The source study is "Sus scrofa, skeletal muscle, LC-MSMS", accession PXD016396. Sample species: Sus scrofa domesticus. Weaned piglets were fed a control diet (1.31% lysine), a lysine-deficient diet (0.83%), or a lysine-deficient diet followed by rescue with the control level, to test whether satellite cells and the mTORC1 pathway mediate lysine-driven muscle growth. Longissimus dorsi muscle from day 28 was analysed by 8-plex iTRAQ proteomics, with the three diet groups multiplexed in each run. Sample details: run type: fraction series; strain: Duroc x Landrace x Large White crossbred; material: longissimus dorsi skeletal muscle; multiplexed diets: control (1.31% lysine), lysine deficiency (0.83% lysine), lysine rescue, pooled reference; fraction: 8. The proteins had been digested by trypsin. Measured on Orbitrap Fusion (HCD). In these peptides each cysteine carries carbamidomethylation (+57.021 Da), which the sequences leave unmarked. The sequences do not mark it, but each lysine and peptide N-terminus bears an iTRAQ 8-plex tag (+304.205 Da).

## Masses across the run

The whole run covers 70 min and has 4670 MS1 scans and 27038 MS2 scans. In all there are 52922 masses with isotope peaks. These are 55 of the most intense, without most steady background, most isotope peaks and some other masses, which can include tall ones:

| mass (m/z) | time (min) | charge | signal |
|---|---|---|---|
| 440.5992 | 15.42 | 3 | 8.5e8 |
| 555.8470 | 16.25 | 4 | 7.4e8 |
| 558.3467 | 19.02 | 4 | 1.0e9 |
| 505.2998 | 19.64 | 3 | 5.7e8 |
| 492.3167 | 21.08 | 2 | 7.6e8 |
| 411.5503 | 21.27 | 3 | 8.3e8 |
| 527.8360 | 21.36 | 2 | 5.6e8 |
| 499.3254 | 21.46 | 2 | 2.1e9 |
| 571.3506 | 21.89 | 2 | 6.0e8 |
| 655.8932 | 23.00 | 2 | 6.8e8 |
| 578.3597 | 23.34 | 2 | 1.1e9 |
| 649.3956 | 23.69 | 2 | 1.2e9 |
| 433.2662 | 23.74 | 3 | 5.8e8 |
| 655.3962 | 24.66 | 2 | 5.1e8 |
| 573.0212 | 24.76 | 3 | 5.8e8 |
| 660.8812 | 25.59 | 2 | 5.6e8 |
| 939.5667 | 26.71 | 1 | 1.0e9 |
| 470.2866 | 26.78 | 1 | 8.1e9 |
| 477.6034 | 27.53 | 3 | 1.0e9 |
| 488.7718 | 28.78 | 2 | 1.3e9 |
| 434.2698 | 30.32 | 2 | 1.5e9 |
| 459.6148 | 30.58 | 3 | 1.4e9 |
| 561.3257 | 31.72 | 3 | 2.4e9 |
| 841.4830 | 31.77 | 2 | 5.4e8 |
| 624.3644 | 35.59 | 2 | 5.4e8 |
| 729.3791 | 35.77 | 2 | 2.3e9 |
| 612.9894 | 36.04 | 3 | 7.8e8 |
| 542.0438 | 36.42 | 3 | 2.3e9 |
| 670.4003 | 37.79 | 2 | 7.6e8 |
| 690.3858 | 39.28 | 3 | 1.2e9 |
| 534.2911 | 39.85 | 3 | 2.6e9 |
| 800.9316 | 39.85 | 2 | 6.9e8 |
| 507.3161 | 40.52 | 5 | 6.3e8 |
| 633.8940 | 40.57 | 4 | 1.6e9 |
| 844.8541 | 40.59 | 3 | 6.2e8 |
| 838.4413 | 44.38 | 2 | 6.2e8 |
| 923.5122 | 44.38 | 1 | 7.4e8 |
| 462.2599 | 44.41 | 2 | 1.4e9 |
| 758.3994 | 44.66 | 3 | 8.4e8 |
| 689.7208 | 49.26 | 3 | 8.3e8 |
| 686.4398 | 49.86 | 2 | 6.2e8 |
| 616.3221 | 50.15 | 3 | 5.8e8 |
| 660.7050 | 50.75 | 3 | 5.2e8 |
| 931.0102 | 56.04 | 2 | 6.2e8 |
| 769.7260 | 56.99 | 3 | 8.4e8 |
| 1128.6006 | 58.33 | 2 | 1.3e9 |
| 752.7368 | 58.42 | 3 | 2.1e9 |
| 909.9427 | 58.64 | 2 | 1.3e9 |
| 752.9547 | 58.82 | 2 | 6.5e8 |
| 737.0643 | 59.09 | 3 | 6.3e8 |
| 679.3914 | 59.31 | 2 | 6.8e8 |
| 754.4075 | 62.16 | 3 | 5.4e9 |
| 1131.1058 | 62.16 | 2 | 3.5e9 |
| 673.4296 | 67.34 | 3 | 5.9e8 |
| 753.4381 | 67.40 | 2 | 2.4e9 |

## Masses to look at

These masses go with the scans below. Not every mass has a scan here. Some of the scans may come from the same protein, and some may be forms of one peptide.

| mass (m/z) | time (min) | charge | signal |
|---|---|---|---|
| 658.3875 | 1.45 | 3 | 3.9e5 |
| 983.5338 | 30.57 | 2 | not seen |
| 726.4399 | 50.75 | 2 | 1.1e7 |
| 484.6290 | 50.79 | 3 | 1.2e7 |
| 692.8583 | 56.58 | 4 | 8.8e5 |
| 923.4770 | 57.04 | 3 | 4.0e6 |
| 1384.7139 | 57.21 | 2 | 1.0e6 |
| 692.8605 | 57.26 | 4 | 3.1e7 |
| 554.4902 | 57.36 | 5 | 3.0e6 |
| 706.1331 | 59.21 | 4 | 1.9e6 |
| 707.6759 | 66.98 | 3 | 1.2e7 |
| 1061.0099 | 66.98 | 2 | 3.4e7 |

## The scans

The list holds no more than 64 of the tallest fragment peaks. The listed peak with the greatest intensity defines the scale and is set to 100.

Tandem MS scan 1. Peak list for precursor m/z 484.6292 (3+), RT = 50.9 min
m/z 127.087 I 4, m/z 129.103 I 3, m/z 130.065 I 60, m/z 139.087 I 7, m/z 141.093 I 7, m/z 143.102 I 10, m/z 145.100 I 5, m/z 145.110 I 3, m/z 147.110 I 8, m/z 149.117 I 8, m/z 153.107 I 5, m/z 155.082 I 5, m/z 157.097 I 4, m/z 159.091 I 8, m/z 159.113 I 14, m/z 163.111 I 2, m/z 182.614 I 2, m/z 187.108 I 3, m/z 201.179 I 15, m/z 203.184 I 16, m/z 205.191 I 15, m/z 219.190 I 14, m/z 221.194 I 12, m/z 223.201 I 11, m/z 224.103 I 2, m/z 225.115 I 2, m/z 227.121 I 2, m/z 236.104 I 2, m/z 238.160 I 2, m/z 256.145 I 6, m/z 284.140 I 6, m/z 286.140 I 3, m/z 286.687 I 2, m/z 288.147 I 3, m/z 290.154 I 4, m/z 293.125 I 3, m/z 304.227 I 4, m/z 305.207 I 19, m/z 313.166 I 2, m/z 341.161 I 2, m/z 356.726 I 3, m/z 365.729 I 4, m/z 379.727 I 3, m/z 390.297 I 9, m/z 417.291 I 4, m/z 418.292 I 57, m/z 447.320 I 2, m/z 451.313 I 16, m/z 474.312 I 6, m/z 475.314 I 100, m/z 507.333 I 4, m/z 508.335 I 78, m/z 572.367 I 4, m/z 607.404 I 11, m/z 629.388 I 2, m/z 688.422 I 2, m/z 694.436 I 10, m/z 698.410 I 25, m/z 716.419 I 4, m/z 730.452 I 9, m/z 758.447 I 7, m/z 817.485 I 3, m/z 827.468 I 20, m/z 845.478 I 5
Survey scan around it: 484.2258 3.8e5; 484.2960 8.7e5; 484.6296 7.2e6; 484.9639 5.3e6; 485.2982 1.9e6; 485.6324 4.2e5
Candidate peptides:
1. LGPWSVGK 99%
What each peak is:
m/z 127.087 I 4 "int. GP-CO", m/z 129.103 I 3 "int. VG-CO", m/z 130.065 I 60 "?", m/z 139.087 I 7 "?", m/z 141.093 I 7 "?", m/z 143.102 I 10 "?", m/z 145.100 I 5 "?", m/z 145.110 I 3 "?", m/z 147.110 I 8 "?", m/z 149.117 I 8 "?", m/z 153.107 I 5 "?", m/z 155.082 I 5 "int. GP", m/z 157.097 I 4 "int. VG", m/z 159.091 I 8 "imm. W", m/z 159.113 I 14 "int. SV-CO", m/z 163.111 I 2 "?", m/z 182.614 I 2 "?", m/z 187.108 I 3 "int. SV", m/z 201.179 I 15 "?", m/z 203.184 I 16 "?", m/z 205.191 I 15 "?", m/z 219.190 I 14 "?", m/z 221.194 I 12 "?", m/z 223.201 I 11 "?", m/z 224.103 I 2 "?", m/z 225.115 I 2 "?", m/z 227.121 I 2 "?", m/z 236.104 I 2 "?", m/z 238.160 I 2 "?", m/z 256.145 I 6 "?", m/z 284.140 I 6 "?", m/z 286.140 I 3 "?", m/z 286.687 I 2 "?", m/z 288.147 I 3 "?", m/z 290.154 I 4 "?", m/z 293.125 I 3 "?", m/z 304.227 I 4 "?", m/z 305.207 I 19 "?", m/z 313.166 I 2 "?", m/z 341.161 I 2 "int. GPW", m/z 356.726 I 3 "?", m/z 365.729 I 4 "?", m/z 379.727 I 3 "?", m/z 390.297 I 9 "a1", m/z 417.291 I 4 "?", m/z 418.292 I 57 "b1", m/z 447.320 I 2 "a2", m/z 451.313 I 16 "y1", m/z 474.312 I 6 "?", m/z 475.314 I 100 "b2", m/z 507.333 I 4 "?", m/z 508.335 I 78 "y2", m/z 572.367 I 4 "b3", m/z 607.404 I 11 "y3", m/z 629.388 I 2 "?", m/z 688.422 I 2 "?", m/z 694.436 I 10 "y4", m/z 698.410 I 25 "?", m/z 716.419 I 4 "?", m/z 730.452 I 9 "a4", m/z 758.447 I 7 "b4", m/z 817.485 I 3 "a5", m/z 827.468 I 20 "b5-H2O", m/z 845.478 I 5 "b5"

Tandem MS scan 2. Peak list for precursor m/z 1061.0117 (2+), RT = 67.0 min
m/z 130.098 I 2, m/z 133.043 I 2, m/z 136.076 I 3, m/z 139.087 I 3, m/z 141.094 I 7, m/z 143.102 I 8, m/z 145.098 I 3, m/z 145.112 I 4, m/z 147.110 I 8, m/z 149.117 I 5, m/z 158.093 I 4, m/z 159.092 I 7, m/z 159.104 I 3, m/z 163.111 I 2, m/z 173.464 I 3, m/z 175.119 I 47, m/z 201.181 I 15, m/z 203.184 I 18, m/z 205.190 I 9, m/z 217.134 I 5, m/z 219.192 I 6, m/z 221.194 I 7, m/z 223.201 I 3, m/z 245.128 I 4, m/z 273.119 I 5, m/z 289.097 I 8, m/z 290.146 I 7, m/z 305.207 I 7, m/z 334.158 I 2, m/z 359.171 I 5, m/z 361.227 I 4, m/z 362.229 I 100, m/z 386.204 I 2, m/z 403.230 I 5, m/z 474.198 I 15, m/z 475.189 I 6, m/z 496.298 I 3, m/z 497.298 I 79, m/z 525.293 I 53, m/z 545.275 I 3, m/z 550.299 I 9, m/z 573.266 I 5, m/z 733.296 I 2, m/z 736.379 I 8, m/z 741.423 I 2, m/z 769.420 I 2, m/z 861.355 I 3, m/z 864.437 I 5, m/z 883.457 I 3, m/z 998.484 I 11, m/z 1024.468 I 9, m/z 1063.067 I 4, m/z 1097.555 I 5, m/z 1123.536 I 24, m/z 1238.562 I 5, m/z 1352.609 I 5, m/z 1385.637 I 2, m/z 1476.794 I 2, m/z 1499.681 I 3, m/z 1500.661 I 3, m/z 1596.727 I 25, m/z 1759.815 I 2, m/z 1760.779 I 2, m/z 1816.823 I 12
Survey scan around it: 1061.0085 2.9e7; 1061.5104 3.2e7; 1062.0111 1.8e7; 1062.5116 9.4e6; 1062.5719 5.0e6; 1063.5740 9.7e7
Candidate peptides:
1. GYPFNDVCQWFIDR 99%
What each peak is:
m/z 130.098 I 2 "?", m/z 133.043 I 2 "imm. C(cam)", m/z 136.076 I 3 "imm. Y", m/z 139.087 I 3 "?", m/z 141.094 I 7 "?", m/z 143.102 I 8 "?", m/z 145.098 I 3 "?", m/z 145.112 I 4 "?", m/z 147.110 I 8 "?", m/z 149.117 I 5 "?", m/z 158.093 I 4 "y1-NH3", m/z 159.092 I 7 "imm. W", m/z 159.104 I 3 "?", m/z 163.111 I 2 "?", m/z 173.464 I 3 "?", m/z 175.119 I 47 "y1", m/z 201.181 I 15 "?", m/z 203.184 I 18 "?", m/z 205.190 I 9 "?", m/z 217.134 I 5 "int. PF-CO", m/z 219.192 I 6 "?", m/z 221.194 I 7 "?", m/z 223.201 I 3 "?", m/z 245.128 I 4 "int. PF", m/z 273.119 I 5 "y2-NH3", m/z 289.097 I 8 "int. CQ", m/z 290.146 I 7 "y2", m/z 305.207 I 7 "?", m/z 334.158 I 2 "int. WF", m/z 359.171 I 5 "int. PFN", m/z 361.227 I 4 "?", m/z 362.229 I 100 "?", m/z 386.204 I 2 "y3-NH3", m/z 403.230 I 5 "y3", m/z 474.198 I 15 "int. PFND", m/z 475.189 I 6 "?", m/z 496.298 I 3 "?", m/z 497.298 I 79 "a2", m/z 525.293 I 53 "b2", m/z 545.275 I 3 "?", m/z 550.299 I 9 "y4", m/z 573.266 I 5 "int. PFNDV", m/z 733.296 I 2 "int. PFNDVC", m/z 736.379 I 8 "y5", m/z 741.423 I 2 "a4", m/z 769.420 I 2 "b4", m/z 861.355 I 3 "?", m/z 864.437 I 5 "y6", m/z 883.457 I 3 "b5", m/z 998.484 I 11 "b6", m/z 1024.468 I 9 "y7", m/z 1063.067 I 4 "?", m/z 1097.555 I 5 "b7", m/z 1123.536 I 24 "y8", m/z 1238.562 I 5 "y9", m/z 1352.609 I 5 "y10", m/z 1385.637 I 2 "b9", m/z 1476.794 I 2 "?", m/z 1499.681 I 3 "y11", m/z 1500.661 I 3 "?", m/z 1596.727 I 25 "y12", m/z 1759.815 I 2 "?", m/z 1760.779 I 2 "?", m/z 1816.823 I 12 "?"

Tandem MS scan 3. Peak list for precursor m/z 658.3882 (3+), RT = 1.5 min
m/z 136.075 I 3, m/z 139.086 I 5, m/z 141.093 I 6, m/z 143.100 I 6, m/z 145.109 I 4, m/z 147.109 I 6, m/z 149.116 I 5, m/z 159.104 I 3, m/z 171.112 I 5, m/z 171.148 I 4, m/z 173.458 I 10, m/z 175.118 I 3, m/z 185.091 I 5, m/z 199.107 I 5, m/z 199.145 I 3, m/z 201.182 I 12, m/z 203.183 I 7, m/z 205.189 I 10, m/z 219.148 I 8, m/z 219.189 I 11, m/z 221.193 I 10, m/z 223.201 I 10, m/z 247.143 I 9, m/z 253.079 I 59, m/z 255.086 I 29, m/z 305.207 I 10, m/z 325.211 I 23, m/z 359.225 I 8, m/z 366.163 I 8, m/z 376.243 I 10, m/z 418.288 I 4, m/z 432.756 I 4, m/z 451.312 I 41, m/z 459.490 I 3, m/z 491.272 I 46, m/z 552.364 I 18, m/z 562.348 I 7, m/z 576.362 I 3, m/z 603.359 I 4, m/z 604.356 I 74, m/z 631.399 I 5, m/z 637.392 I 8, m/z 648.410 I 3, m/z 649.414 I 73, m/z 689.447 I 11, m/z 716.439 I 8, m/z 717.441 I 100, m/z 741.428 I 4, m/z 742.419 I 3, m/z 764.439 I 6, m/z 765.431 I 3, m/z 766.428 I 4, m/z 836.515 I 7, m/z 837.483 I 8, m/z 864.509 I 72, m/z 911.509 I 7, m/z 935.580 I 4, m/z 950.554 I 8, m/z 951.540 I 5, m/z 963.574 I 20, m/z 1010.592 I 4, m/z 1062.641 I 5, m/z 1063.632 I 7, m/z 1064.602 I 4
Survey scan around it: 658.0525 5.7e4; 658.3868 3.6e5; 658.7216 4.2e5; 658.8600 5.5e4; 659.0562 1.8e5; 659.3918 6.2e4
Candidate peptides:
1. ADLIFVVFDPTK 99%
What each peak is:
m/z 136.075 I 3 "?", m/z 139.086 I 5 "?", m/z 141.093 I 6 "?", m/z 143.100 I 6 "?", m/z 145.109 I 4 "?", m/z 147.109 I 6 "?", m/z 149.116 I 5 "?", m/z 159.104 I 3 "?", m/z 171.112 I 5 "int. PT-CO", m/z 171.148 I 4 "int. VV-CO", m/z 173.458 I 10 "?", m/z 175.118 I 3 "?", m/z 185.091 I 5 "?", m/z 199.107 I 5 "int. PT", m/z 199.145 I 3 "int. VV", m/z 201.182 I 12 "?", m/z 203.183 I 7 "?", m/z 205.189 I 10 "?", m/z 219.148 I 8 "int. FV-CO", m/z 219.189 I 11 "?", m/z 221.193 I 10 "?", m/z 223.201 I 10 "?", m/z 247.143 I 9 "int. FV", m/z 253.079 I 59 "?", m/z 255.086 I 29 "?", m/z 305.207 I 10 "?", m/z 325.211 I 23 "y3++", m/z 359.225 I 8 "?", m/z 366.163 I 8 "?", m/z 376.243 I 10 "b1", m/z 418.288 I 4 "?", m/z 432.756 I 4 "?", m/z 451.312 I 41 "y1", m/z 459.490 I 3 "?", m/z 491.272 I 46 "b2", m/z 552.364 I 18 "y2", m/z 562.348 I 7 "?", m/z 576.362 I 3 "a3", m/z 603.359 I 4 "?", m/z 604.356 I 74 "b3", m/z 631.399 I 5 "y3-H2O", m/z 637.392 I 8 "?", m/z 648.410 I 3 "?", m/z 649.414 I 73 "y3", m/z 689.447 I 11 "a4", m/z 716.439 I 8 "?", m/z 717.441 I 100 "b4", m/z 741.428 I 4 "?", m/z 742.419 I 3 "?", m/z 764.439 I 6 "y4", m/z 765.431 I 3 "?", m/z 766.428 I 4 "?", m/z 836.515 I 7 "a5", m/z 837.483 I 8 "?", m/z 864.509 I 72 "b5", m/z 911.509 I 7 "y5", m/z 935.580 I 4 "a6", m/z 950.554 I 8 "?", m/z 951.540 I 5 "?", m/z 963.574 I 20 "b6", m/z 1010.592 I 4 "?", m/z 1062.641 I 5 "b7", m/z 1063.632 I 7 "?", m/z 1064.602 I 4 "?"

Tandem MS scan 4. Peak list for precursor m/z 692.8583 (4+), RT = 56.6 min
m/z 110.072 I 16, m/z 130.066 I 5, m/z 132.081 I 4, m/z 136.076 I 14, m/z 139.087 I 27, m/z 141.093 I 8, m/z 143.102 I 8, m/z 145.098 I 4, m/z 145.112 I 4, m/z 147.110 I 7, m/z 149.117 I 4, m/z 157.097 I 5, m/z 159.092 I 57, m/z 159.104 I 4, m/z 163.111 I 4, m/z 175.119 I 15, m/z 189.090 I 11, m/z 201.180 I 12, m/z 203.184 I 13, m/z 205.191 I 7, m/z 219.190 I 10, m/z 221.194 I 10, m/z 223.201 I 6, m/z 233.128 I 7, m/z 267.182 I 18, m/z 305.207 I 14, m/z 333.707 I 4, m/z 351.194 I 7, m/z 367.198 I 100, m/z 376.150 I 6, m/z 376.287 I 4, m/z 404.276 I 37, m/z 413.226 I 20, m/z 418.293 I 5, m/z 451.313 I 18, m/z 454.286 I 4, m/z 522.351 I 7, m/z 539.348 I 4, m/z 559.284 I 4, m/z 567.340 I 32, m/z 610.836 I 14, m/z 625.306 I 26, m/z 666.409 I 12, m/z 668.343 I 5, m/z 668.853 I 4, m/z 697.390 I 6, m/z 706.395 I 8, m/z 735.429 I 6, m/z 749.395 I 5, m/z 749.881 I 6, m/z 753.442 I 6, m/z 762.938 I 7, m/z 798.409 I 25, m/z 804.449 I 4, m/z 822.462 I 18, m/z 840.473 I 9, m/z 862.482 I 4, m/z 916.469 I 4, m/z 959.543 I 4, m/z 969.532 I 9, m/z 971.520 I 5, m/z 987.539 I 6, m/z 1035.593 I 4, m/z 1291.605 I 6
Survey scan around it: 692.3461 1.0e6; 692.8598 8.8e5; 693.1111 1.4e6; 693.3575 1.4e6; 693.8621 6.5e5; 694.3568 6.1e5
Candidate peptides:
1. VYVSSFWPYDYKPDTHR 99%
What each peak is:
m/z 110.072 I 16 "imm. H", m/z 130.066 I 5 "?", m/z 132.081 I 4 "?", m/z 136.076 I 14 "imm. Y", m/z 139.087 I 27 "?", m/z 141.093 I 8 "?", m/z 143.102 I 8 "?", m/z 145.098 I 4 "?", m/z 145.112 I 4 "?", m/z 147.110 I 7 "?", m/z 149.117 I 4 "?", m/z 157.097 I 5 "?", m/z 159.092 I 57 "imm. W", m/z 159.104 I 4 "?", m/z 163.111 I 4 "?", m/z 175.119 I 15 "y1", m/z 189.090 I 11 "?", m/z 201.180 I 12 "?", m/z 203.184 I 13 "?", m/z 205.191 I 7 "?", m/z 219.190 I 10 "?", m/z 221.194 I 10 "?", m/z 223.201 I 6 "?", m/z 233.128 I 7 "?", m/z 267.182 I 18 "?", m/z 305.207 I 14 "?", m/z 333.707 I 4 "?", m/z 351.194 I 7 "?", m/z 367.198 I 100 "?", m/z 376.150 I 6 "int. PYD", m/z 376.287 I 4 "a1", m/z 404.276 I 37 "b1", m/z 413.226 I 20 "y3", m/z 418.293 I 5 "?", m/z 451.313 I 18 "?", m/z 454.286 I 4 "?", m/z 522.351 I 7 "?", m/z 539.348 I 4 "a2", m/z 559.284 I 4 "?", m/z 567.340 I 32 "b2", m/z 610.836 I 14 "y7++", m/z 625.306 I 26 "y5", m/z 666.409 I 12 "b3", m/z 668.343 I 5 "y8++", m/z 668.853 I 4 "?", m/z 697.390 I 6 "?", m/z 706.395 I 8 "?", m/z 735.429 I 6 "b4-H2O", m/z 749.395 I 5 "?", m/z 749.881 I 6 "y9++", m/z 753.442 I 6 "b4", m/z 762.938 I 7 "?", m/z 798.409 I 25 "y10++", m/z 804.449 I 4 "?", m/z 822.462 I 18 "b5-H2O", m/z 840.473 I 9 "b5", m/z 862.482 I 4 "?", m/z 916.469 I 4 "?", m/z 959.543 I 4 "a6", m/z 969.532 I 9 "b6-H2O", m/z 971.520 I 5 "?", m/z 987.539 I 6 "b6", m/z 1035.593 I 4 "?", m/z 1291.605 I 6 "?"

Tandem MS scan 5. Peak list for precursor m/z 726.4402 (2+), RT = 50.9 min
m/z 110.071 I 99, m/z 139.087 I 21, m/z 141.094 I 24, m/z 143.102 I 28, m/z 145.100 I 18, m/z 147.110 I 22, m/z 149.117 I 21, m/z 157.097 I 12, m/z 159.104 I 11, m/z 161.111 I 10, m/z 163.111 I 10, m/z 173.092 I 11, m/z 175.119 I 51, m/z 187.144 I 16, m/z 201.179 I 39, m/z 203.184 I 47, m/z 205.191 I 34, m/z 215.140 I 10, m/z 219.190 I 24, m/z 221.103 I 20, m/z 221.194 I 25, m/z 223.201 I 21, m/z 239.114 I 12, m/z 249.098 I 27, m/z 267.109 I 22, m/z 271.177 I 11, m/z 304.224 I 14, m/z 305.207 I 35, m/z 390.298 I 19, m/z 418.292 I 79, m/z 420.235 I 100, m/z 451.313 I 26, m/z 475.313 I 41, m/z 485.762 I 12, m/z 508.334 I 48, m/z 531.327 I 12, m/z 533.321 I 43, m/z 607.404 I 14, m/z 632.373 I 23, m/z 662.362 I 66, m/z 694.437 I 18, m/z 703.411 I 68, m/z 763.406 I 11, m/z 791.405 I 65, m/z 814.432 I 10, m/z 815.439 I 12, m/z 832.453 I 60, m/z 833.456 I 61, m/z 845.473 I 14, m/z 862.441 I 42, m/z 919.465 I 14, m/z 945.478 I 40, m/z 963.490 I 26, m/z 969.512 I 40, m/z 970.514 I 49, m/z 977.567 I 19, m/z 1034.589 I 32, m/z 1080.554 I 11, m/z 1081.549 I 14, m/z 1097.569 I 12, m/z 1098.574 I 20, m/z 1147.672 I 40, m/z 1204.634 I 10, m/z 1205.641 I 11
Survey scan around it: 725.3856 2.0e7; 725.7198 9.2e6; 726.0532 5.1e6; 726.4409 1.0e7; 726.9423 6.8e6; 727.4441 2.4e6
The same neutral mass as scan 1, at another charge and at about the same time. Shared peaks include that scan's b1, b2, b5, y1, y2, y3 and y4.
Candidate peptides:
1. LGPWSVGK 99%
What each peak is:
m/z 110.071 I 99 "?", m/z 139.087 I 21 "?", m/z 141.094 I 24 "?", m/z 143.102 I 28 "?", m/z 145.100 I 18 "?", m/z 147.110 I 22 "?", m/z 149.117 I 21 "?", m/z 157.097 I 12 "?", m/z 159.104 I 11 "?", m/z 161.111 I 10 "?", m/z 163.111 I 10 "?", m/z 173.092 I 11 "?", m/z 175.119 I 51 "?", m/z 187.144 I 16 "?", m/z 201.179 I 39 "?", m/z 203.184 I 47 "?", m/z 205.191 I 34 "?", m/z 215.140 I 10 "?", m/z 219.190 I 24 "?", m/z 221.103 I 20 "?", m/z 221.194 I 25 "?", m/z 223.201 I 21 "?", m/z 239.114 I 12 "?", m/z 249.098 I 27 "?", m/z 267.109 I 22 "?", m/z 271.177 I 11 "?", m/z 304.224 I 14 "?", m/z 305.207 I 35 "intact tag", m/z 390.298 I 19 "a1", m/z 418.292 I 79 "b1", m/z 420.235 I 100 "?", m/z 451.313 I 26 "y1", m/z 475.313 I 41 "b2", m/z 485.762 I 12 "?", m/z 508.334 I 48 "y2", m/z 531.327 I 12 "?", m/z 533.321 I 43 "?", m/z 607.404 I 14 "y3", m/z 632.373 I 23 "?", m/z 662.362 I 66 "?", m/z 694.437 I 18 "y4", m/z 703.411 I 68 "?", m/z 763.406 I 11 "?", m/z 791.405 I 65 "?", m/z 814.432 I 10 "?", m/z 815.439 I 12 "?", m/z 832.453 I 60 "?", m/z 833.456 I 61 "?", m/z 845.473 I 14 "b5", m/z 862.441 I 42 "?", m/z 919.465 I 14 "?", m/z 945.478 I 40 "?", m/z 963.490 I 26 "?", m/z 969.512 I 40 "?", m/z 970.514 I 49 "?", m/z 977.567 I 19 "y6", m/z 1034.589 I 32 "y7", m/z 1080.554 I 11 "?", m/z 1081.549 I 14 "?", m/z 1097.569 I 12 "?", m/z 1098.574 I 20 "?", m/z 1147.672 I 40 "?", m/z 1204.634 I 10 "?", m/z 1205.641 I 11 "?"

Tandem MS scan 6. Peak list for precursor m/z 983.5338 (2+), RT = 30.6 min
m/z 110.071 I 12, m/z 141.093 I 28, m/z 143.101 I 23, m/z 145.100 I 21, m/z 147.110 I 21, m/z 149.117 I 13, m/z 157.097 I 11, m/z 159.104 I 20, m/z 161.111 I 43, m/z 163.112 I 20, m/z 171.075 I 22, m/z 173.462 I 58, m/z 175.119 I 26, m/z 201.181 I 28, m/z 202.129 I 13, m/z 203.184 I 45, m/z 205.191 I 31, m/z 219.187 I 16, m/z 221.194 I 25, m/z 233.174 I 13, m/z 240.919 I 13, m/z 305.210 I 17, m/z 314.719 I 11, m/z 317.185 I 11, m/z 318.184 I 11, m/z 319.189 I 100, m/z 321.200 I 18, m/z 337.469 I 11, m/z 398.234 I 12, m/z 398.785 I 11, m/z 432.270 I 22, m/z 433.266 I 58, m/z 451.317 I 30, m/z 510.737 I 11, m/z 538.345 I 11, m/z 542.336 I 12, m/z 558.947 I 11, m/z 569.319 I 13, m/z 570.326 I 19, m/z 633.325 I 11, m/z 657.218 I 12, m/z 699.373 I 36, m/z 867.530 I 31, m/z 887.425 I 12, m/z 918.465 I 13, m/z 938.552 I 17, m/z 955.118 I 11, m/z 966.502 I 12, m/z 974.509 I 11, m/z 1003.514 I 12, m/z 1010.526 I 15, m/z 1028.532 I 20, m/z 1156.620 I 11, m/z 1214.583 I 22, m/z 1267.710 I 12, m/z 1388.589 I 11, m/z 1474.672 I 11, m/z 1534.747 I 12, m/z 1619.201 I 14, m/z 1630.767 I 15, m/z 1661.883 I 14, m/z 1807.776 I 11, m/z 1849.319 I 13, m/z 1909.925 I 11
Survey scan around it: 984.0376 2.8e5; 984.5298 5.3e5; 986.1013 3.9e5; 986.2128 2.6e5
Candidate peptides:
1. QHEITDGEITSK 99%
What each peak is:
m/z 110.071 I 12 "imm. H", m/z 141.093 I 28 "?", m/z 143.101 I 23 "?", m/z 145.100 I 21 "?", m/z 147.110 I 21 "?", m/z 149.117 I 13 "?", m/z 157.097 I 11 "?", m/z 159.104 I 20 "?", m/z 161.111 I 43 "?", m/z 163.112 I 20 "?", m/z 171.075 I 22 "?", m/z 173.462 I 58 "?", m/z 175.119 I 26 "?", m/z 201.181 I 28 "?", m/z 202.129 I 13 "?", m/z 203.184 I 45 "?", m/z 205.191 I 31 "?", m/z 219.187 I 16 "?", m/z 221.194 I 25 "?", m/z 233.174 I 13 "?", m/z 240.919 I 13 "?", m/z 305.210 I 17 "intact tag", m/z 314.719 I 11 "?", m/z 317.185 I 11 "?", m/z 318.184 I 11 "?", m/z 319.189 I 100 "?", m/z 321.200 I 18 "?", m/z 337.469 I 11 "?", m/z 398.234 I 12 "?", m/z 398.785 I 11 "?", m/z 432.270 I 22 "?", m/z 433.266 I 58 "b1", m/z 451.317 I 30 "y1", m/z 510.737 I 11 "?", m/z 538.345 I 11 "y2", m/z 542.336 I 12 "a2", m/z 558.947 I 11 "?", m/z 569.319 I 13 "?", m/z 570.326 I 19 "b2", m/z 633.325 I 11 "?", m/z 657.218 I 12 "?", m/z 699.373 I 36 "b3", m/z 867.530 I 31 "?", m/z 887.425 I 12 "?", m/z 918.465 I 13 "?", m/z 938.552 I 17 "y6", m/z 955.118 I 11 "?", m/z 966.502 I 12 "?", m/z 974.509 I 11 "?", m/z 1003.514 I 12 "?", m/z 1010.526 I 15 "b6-H2O", m/z 1028.532 I 20 "b6", m/z 1156.620 I 11 "?", m/z 1214.583 I 22 "b8", m/z 1267.710 I 12 "y9", m/z 1388.589 I 11 "?", m/z 1474.672 I 11 "?", m/z 1534.747 I 12 "?", m/z 1619.201 I 14 "?", m/z 1630.767 I 15 "?", m/z 1661.883 I 14 "?", m/z 1807.776 I 11 "?", m/z 1849.319 I 13 "?", m/z 1909.925 I 11 "?"

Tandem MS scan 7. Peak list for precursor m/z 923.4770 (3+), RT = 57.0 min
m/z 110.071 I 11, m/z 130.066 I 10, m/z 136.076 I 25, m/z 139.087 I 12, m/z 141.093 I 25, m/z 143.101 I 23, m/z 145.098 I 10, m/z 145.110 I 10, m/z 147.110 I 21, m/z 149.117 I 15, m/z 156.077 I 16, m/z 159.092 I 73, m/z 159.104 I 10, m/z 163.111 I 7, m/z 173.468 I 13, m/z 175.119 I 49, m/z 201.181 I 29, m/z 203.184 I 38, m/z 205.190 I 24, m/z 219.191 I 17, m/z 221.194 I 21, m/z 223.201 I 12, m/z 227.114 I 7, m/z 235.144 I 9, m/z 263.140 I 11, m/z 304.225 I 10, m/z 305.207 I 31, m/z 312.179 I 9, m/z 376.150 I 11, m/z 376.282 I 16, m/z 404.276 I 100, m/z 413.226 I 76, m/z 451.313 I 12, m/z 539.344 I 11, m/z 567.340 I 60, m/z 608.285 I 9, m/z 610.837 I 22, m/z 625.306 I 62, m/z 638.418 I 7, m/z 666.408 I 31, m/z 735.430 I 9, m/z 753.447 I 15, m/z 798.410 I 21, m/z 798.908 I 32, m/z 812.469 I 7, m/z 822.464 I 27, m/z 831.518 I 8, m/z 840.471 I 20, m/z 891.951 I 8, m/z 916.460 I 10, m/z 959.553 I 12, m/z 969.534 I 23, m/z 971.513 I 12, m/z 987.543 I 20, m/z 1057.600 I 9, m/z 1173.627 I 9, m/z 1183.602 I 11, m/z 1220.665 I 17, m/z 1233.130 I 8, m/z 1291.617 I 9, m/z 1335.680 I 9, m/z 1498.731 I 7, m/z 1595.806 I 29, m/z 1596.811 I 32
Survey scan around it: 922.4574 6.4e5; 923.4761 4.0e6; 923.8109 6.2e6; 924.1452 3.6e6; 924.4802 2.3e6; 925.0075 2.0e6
The same neutral mass as scan 4, in a different charge state and at about the same time. The peaks in common include that scan's b4, b5, b6, y1, y3, y5, y7++ and y10++.
Candidate peptides:
1. VYVSSFWPYDYKPDTHR 99%
What each peak is:
m/z 110.071 I 11 "imm. H", m/z 130.066 I 10 "?", m/z 136.076 I 25 "imm. Y", m/z 139.087 I 12 "?", m/z 141.093 I 25 "?", m/z 143.101 I 23 "?", m/z 145.098 I 10 "?", m/z 145.110 I 10 "?", m/z 147.110 I 21 "?", m/z 149.117 I 15 "?", m/z 156.077 I 16 "?", m/z 159.092 I 73 "imm. W", m/z 159.104 I 10 "?", m/z 163.111 I 7 "?", m/z 173.468 I 13 "?", m/z 175.119 I 49 "y1", m/z 201.181 I 29 "?", m/z 203.184 I 38 "?", m/z 205.190 I 24 "?", m/z 219.191 I 17 "?", m/z 221.194 I 21 "?", m/z 223.201 I 12 "?", m/z 227.114 I 7 "?", m/z 235.144 I 9 "int. YV-CO", m/z 263.140 I 11 "int. YV", m/z 304.225 I 10 "?", m/z 305.207 I 31 "?", m/z 312.179 I 9 "y2", m/z 376.150 I 11 "int. PYD", m/z 376.282 I 16 "a1", m/z 404.276 I 100 "b1", m/z 413.226 I 76 "y3", m/z 451.313 I 12 "?", m/z 539.344 I 11 "a2", m/z 567.340 I 60 "b2", m/z 608.285 I 9 "y5-NH3", m/z 610.837 I 22 "y7++", m/z 625.306 I 62 "y5", m/z 638.418 I 7 "a3", m/z 666.408 I 31 "b3", m/z 735.430 I 9 "b4-H2O", m/z 753.447 I 15 "b4", m/z 798.410 I 21 "y10++", m/z 798.908 I 32 "y10++ isotope", m/z 812.469 I 7 "?", m/z 822.464 I 27 "b5-H2O", m/z 831.518 I 8 "?", m/z 840.471 I 20 "b5", m/z 891.951 I 8 "?", m/z 916.460 I 10 "?", m/z 959.553 I 12 "a6", m/z 969.534 I 23 "b6-H2O", m/z 971.513 I 12 "int. PYDYK", m/z 987.543 I 20 "b6", m/z 1057.600 I 9 "y6", m/z 1173.627 I 9 "b7", m/z 1183.602 I 11 "?", m/z 1220.665 I 17 "y7", m/z 1233.130 I 8 "?", m/z 1291.617 I 9 "?", m/z 1335.680 I 9 "y8", m/z 1498.731 I 7 "y9", m/z 1595.806 I 29 "y10", m/z 1596.811 I 32 "y10 isotope"

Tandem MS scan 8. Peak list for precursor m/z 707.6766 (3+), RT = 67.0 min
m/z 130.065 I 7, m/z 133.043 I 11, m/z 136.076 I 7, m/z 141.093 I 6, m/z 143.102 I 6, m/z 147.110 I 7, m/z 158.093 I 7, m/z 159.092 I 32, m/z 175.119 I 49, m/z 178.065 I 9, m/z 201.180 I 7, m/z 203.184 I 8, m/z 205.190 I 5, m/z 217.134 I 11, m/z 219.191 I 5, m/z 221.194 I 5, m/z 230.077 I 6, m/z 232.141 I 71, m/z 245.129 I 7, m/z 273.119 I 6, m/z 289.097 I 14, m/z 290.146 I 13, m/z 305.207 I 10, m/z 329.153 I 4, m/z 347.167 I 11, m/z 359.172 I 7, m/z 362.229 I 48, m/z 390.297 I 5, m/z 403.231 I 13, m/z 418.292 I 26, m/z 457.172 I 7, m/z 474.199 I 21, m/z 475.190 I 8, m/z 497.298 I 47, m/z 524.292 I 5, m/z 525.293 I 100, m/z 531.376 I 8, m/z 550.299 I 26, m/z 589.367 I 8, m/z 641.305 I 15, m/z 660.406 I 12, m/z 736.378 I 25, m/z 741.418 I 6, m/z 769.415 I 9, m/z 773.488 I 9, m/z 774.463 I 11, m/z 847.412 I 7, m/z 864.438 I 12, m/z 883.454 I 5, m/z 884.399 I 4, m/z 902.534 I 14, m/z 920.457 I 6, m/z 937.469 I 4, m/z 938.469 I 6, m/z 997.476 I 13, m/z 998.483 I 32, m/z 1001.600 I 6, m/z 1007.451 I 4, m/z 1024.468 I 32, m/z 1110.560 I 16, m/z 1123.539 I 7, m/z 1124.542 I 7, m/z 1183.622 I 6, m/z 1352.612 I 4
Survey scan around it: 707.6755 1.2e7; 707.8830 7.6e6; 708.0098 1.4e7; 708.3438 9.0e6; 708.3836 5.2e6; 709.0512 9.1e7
Same neutral mass as scan 2, at another charge and at about the same time. The peaks in common include that scan's y2, y3, y4, y5, y6, y7, y8 and y10.
Candidate peptides:
1. GYPFNDVCQWFIDR 99%
What each peak is:
m/z 130.065 I 7 "?", m/z 133.043 I 11 "imm. C(cam)", m/z 136.076 I 7 "imm. Y", m/z 141.093 I 6 "?", m/z 143.102 I 6 "?", m/z 147.110 I 7 "?", m/z 158.093 I 7 "y1-NH3", m/z 159.092 I 32 "imm. W", m/z 175.119 I 49 "y1", m/z 178.065 I 9 "?", m/z 201.180 I 7 "?", m/z 203.184 I 8 "?", m/z 205.190 I 5 "?", m/z 217.134 I 11 "int. PF-CO", m/z 219.191 I 5 "?", m/z 221.194 I 5 "?", m/z 230.077 I 6 "int. ND", m/z 232.141 I 71 "?", m/z 245.129 I 7 "int. PF", m/z 273.119 I 6 "y2-NH3", m/z 289.097 I 14 "int. CQ", m/z 290.146 I 13 "y2", m/z 305.207 I 10 "?", m/z 329.153 I 4 "?", m/z 347.167 I 11 "?", m/z 359.172 I 7 "int. PFN", m/z 362.229 I 48 "?", m/z 390.297 I 5 "?", m/z 403.231 I 13 "y3", m/z 418.292 I 26 "?", m/z 457.172 I 7 "?", m/z 474.199 I 21 "int. PFND", m/z 475.190 I 8 "?", m/z 497.298 I 47 "a2", m/z 524.292 I 5 "?", m/z 525.293 I 100 "b2", m/z 531.376 I 8 "?", m/z 550.299 I 26 "y4", m/z 589.367 I 8 "?", m/z 641.305 I 15 "?", m/z 660.406 I 12 "?", m/z 736.378 I 25 "y5", m/z 741.418 I 6 "?", m/z 769.415 I 9 "b4", m/z 773.488 I 9 "?", m/z 774.463 I 11 "?", m/z 847.412 I 7 "y6-NH3", m/z 864.438 I 12 "y6", m/z 883.454 I 5 "b5", m/z 884.399 I 4 "?", m/z 902.534 I 14 "?", m/z 920.457 I 6 "?", m/z 937.469 I 4 "?", m/z 938.469 I 6 "?", m/z 997.476 I 13 "?", m/z 998.483 I 32 "b6", m/z 1001.600 I 6 "?", m/z 1007.451 I 4 "y7-NH3", m/z 1024.468 I 32 "y7", m/z 1110.560 I 16 "?", m/z 1123.539 I 7 "y8", m/z 1124.542 I 7 "y8 isotope", m/z 1183.622 I 6 "?", m/z 1352.612 I 4 "y10"

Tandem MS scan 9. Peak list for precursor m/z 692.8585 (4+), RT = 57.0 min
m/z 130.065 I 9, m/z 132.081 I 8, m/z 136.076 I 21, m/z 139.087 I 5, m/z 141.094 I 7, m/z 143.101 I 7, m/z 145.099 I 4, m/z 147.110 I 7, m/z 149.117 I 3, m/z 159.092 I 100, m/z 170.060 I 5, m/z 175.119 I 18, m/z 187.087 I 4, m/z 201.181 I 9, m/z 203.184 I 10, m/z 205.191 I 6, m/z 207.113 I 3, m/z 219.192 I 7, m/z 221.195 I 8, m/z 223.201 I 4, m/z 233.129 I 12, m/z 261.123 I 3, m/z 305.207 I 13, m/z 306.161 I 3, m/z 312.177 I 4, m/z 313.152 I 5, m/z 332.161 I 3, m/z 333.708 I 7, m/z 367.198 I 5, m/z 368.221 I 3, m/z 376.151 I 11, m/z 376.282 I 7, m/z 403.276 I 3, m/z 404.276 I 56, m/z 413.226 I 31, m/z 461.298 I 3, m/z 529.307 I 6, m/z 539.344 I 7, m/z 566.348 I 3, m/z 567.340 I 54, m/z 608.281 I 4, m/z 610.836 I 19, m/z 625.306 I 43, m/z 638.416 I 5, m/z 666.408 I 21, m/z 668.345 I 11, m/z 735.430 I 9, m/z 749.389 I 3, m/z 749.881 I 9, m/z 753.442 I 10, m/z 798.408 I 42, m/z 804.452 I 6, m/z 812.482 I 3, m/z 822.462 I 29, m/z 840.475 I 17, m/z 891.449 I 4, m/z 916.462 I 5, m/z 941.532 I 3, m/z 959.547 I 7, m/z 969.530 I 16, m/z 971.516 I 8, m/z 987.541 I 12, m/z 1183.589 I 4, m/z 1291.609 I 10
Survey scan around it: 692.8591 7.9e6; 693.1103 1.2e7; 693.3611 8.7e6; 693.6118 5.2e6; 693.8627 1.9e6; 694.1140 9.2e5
Same precursor as scan 4 and at about the same time. The peaks in common include scan 4's b6, y1, y3, y5, y7++, y8++, y9++ and y10++.
Candidate peptides:
1. VYVSSFWPYDYKPDTHR 99%
What each peak is:
m/z 130.065 I 9 "?", m/z 132.081 I 8 "?", m/z 136.076 I 21 "imm. Y", m/z 139.087 I 5 "?", m/z 141.094 I 7 "?", m/z 143.101 I 7 "?", m/z 145.099 I 4 "?", m/z 147.110 I 7 "?", m/z 149.117 I 3 "?", m/z 159.092 I 100 "imm. W", m/z 170.060 I 5 "?", m/z 175.119 I 18 "y1", m/z 187.087 I 4 "?", m/z 201.181 I 9 "?", m/z 203.184 I 10 "?", m/z 205.191 I 6 "?", m/z 207.113 I 3 "y3++", m/z 219.192 I 7 "?", m/z 221.195 I 8 "?", m/z 223.201 I 4 "?", m/z 233.129 I 12 "int. PY-CO", m/z 261.123 I 3 "int. PY", m/z 305.207 I 13 "?", m/z 306.161 I 3 "?", m/z 312.177 I 4 "y2", m/z 313.152 I 5 "y5++", m/z 332.161 I 3 "?", m/z 333.708 I 7 "?", m/z 367.198 I 5 "?", m/z 368.221 I 3 "?", m/z 376.151 I 11 "int. PYD", m/z 376.282 I 7 "a1", m/z 403.276 I 3 "?", m/z 404.276 I 56 "b1", m/z 413.226 I 31 "y3", m/z 461.298 I 3 "?", m/z 529.307 I 6 "y6++", m/z 539.344 I 7 "a2", m/z 566.348 I 3 "?", m/z 567.340 I 54 "b2", m/z 608.281 I 4 "y5-NH3", m/z 610.836 I 19 "y7++", m/z 625.306 I 43 "y5", m/z 638.416 I 5 "a3", m/z 666.408 I 21 "b3", m/z 668.345 I 11 "y8++", m/z 735.430 I 9 "b4-H2O", m/z 749.389 I 3 "?", m/z 749.881 I 9 "y9++", m/z 753.442 I 10 "b4", m/z 798.408 I 42 "y10++", m/z 804.452 I 6 "?", m/z 812.482 I 3 "a5", m/z 822.462 I 29 "b5-H2O", m/z 840.475 I 17 "b5", m/z 891.449 I 4 "y11++", m/z 916.462 I 5 "?", m/z 941.532 I 3 "?", m/z 959.547 I 7 "a6", m/z 969.530 I 16 "b6-H2O", m/z 971.516 I 8 "int. PYDYK", m/z 987.541 I 12 "b6", m/z 1183.589 I 4 "?", m/z 1291.609 I 10 "?"

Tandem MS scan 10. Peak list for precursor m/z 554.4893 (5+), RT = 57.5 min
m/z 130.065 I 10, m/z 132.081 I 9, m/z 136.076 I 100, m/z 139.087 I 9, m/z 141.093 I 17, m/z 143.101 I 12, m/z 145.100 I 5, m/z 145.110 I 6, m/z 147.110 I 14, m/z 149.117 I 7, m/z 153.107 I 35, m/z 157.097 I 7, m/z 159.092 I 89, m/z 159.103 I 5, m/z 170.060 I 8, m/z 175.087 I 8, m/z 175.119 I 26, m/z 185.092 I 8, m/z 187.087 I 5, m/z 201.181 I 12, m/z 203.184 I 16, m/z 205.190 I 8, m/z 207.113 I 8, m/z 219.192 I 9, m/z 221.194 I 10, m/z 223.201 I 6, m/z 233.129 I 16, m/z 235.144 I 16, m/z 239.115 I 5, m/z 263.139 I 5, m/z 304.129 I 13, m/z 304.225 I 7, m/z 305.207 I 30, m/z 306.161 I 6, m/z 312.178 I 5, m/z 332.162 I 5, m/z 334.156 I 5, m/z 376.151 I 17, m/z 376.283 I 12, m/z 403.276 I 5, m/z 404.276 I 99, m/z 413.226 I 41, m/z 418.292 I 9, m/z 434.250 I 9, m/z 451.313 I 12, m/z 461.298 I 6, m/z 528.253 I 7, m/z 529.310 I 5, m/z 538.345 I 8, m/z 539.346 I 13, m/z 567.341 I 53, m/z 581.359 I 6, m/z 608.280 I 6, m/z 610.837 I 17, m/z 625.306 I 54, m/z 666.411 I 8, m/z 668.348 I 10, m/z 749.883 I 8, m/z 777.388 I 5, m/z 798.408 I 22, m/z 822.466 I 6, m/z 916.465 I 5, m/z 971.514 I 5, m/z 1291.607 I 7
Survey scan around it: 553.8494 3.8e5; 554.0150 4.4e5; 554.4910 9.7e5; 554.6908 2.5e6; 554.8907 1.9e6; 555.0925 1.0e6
The same neutral mass as scan 7, in a different charge state and at about the same time. Recurring here: that scan's b2, b3, y1, y2, y3, y5, y7++ and y10++.
Candidate peptides:
1. VYVSSFWPYDYKPDTHR 99%
What each peak is:
m/z 130.065 I 10 "?", m/z 132.081 I 9 "?", m/z 136.076 I 100 "imm. Y", m/z 139.087 I 9 "?", m/z 141.093 I 17 "?", m/z 143.101 I 12 "?", m/z 145.100 I 5 "?", m/z 145.110 I 6 "?", m/z 147.110 I 14 "?", m/z 149.117 I 7 "?", m/z 153.107 I 35 "?", m/z 157.097 I 7 "?", m/z 159.092 I 89 "imm. W", m/z 159.103 I 5 "?", m/z 170.060 I 8 "?", m/z 175.087 I 8 "?", m/z 175.119 I 26 "y1", m/z 185.092 I 8 "?", m/z 187.087 I 5 "?", m/z 201.181 I 12 "?", m/z 203.184 I 16 "?", m/z 205.190 I 8 "?", m/z 207.113 I 8 "y3++", m/z 219.192 I 9 "?", m/z 221.194 I 10 "?", m/z 223.201 I 6 "?", m/z 233.129 I 16 "?", m/z 235.144 I 16 "int. YV-CO", m/z 239.115 I 5 "int. TH", m/z 263.139 I 5 "int. YV", m/z 304.129 I 13 "?", m/z 304.225 I 7 "?", m/z 305.207 I 30 "?", m/z 306.161 I 6 "int. FW-CO", m/z 312.178 I 5 "y2", m/z 332.162 I 5 "?", m/z 334.156 I 5 "int. FW", m/z 376.151 I 17 "int. PYD", m/z 376.283 I 12 "a1", m/z 403.276 I 5 "?", m/z 404.276 I 99 "b1", m/z 413.226 I 41 "y3", m/z 418.292 I 9 "?", m/z 434.250 I 9 "?", m/z 451.313 I 12 "?", m/z 461.298 I 6 "?", m/z 528.253 I 7 "y4", m/z 529.310 I 5 "y6++", m/z 538.345 I 8 "?", m/z 539.346 I 13 "a2", m/z 567.341 I 53 "b2", m/z 581.359 I 6 "?", m/z 608.280 I 6 "y5-NH3", m/z 610.837 I 17 "y7++", m/z 625.306 I 54 "y5", m/z 666.411 I 8 "b3", m/z 668.348 I 10 "y8++", m/z 749.883 I 8 "y9++", m/z 777.388 I 5 "?", m/z 798.408 I 22 "y10++", m/z 822.466 I 6 "b5-H2O", m/z 916.465 I 5 "?", m/z 971.514 I 5 "int. PYDYK", m/z 1291.607 I 7 "?"

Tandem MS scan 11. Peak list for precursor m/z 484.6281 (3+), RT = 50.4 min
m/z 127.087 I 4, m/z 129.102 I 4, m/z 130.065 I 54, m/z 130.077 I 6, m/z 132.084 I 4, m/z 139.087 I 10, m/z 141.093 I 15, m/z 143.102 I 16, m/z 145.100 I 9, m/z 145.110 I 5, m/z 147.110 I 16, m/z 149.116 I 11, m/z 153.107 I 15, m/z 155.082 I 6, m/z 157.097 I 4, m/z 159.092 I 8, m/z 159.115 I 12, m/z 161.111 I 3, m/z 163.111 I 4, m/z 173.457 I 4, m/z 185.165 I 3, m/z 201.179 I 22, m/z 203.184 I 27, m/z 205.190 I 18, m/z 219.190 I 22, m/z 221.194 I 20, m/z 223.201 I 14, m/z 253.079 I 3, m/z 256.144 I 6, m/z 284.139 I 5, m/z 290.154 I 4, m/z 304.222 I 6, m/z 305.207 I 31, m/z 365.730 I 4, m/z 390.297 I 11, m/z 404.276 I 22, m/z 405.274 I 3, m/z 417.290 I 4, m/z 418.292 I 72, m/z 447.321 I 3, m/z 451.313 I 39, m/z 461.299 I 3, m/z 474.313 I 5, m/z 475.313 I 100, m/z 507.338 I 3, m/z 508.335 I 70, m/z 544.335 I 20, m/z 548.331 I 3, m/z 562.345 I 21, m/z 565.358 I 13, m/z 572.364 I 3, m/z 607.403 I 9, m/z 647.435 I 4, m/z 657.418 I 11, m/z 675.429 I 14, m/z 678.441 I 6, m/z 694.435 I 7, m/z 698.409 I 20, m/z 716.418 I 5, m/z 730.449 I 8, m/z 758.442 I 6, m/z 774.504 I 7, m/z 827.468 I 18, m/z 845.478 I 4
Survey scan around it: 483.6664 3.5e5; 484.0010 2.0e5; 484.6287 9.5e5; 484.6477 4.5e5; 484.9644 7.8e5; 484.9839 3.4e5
Same precursor as scan 1 and at about the same time. Shared peaks include scan 1's b2, b3, b4, b5, y1, y2, y3 and y4.
Candidate peptides:
1. LGPWSVGK 99%
What each peak is:
m/z 127.087 I 4 "?", m/z 129.102 I 4 "?", m/z 130.065 I 54 "?", m/z 130.077 I 6 "?", m/z 132.084 I 4 "?", m/z 139.087 I 10 "?", m/z 141.093 I 15 "?", m/z 143.102 I 16 "?", m/z 145.100 I 9 "?", m/z 145.110 I 5 "?", m/z 147.110 I 16 "?", m/z 149.116 I 11 "?", m/z 153.107 I 15 "?", m/z 155.082 I 6 "?", m/z 157.097 I 4 "?", m/z 159.092 I 8 "imm. W", m/z 159.115 I 12 "?", m/z 161.111 I 3 "?", m/z 163.111 I 4 "?", m/z 173.457 I 4 "?", m/z 185.165 I 3 "?", m/z 201.179 I 22 "?", m/z 203.184 I 27 "?", m/z 205.190 I 18 "?", m/z 219.190 I 22 "?", m/z 221.194 I 20 "?", m/z 223.201 I 14 "?", m/z 253.079 I 3 "?", m/z 256.144 I 6 "?", m/z 284.139 I 5 "?", m/z 290.154 I 4 "?", m/z 304.222 I 6 "?", m/z 305.207 I 31 "intact tag", m/z 365.730 I 4 "?", m/z 390.297 I 11 "a1", m/z 404.276 I 22 "?", m/z 405.274 I 3 "?", m/z 417.290 I 4 "?", m/z 418.292 I 72 "b1", m/z 447.321 I 3 "a2", m/z 451.313 I 39 "y1", m/z 461.299 I 3 "?", m/z 474.313 I 5 "?", m/z 475.313 I 100 "b2", m/z 507.338 I 3 "?", m/z 508.335 I 70 "y2", m/z 544.335 I 20 "?", m/z 548.331 I 3 "?", m/z 562.345 I 21 "?", m/z 565.358 I 13 "?", m/z 572.364 I 3 "b3", m/z 607.403 I 9 "y3", m/z 647.435 I 4 "?", m/z 657.418 I 11 "?", m/z 675.429 I 14 "?", m/z 678.441 I 6 "?", m/z 694.435 I 7 "y4", m/z 698.409 I 20 "?", m/z 716.418 I 5 "?", m/z 730.449 I 8 "a4", m/z 758.442 I 6 "b4", m/z 774.504 I 7 "?", m/z 827.468 I 18 "b5-H2O", m/z 845.478 I 4 "b5"

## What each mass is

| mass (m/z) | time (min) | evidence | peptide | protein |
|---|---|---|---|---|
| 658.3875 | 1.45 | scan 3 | ADLIFVVFDPTK | SRL |
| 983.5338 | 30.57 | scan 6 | QHEITDGEITSK | SRL |
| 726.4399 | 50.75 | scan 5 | LGPWSVGK | SRL |
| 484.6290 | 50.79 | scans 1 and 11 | LGPWSVGK | SRL |
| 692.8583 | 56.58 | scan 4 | VYVSSFWPYDYKPDTHR | SRL |
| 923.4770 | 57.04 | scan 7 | VYVSSFWPYDYKPDTHR | SRL |
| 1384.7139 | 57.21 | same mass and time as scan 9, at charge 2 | VYVSSFWPYDYKPDTHR | SRL |
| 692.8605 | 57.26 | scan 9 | VYVSSFWPYDYKPDTHR | SRL |
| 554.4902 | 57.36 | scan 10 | VYVSSFWPYDYKPDTHR | SRL |
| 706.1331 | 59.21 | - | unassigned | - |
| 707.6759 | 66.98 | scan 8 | GYPFNDVCQWFIDR | SRL |
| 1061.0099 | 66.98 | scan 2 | GYPFNDVCQWFIDR | SRL |

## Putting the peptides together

- Scans 1, 2, 3, 4, 5, 6, 7, 8, 9, 10 and 11: 5 peptides of Sarcalumenin (SRL, F1RK48). These scans cover residues 413-424, 430-437, 535-560 and 619-635 of its 804 residues.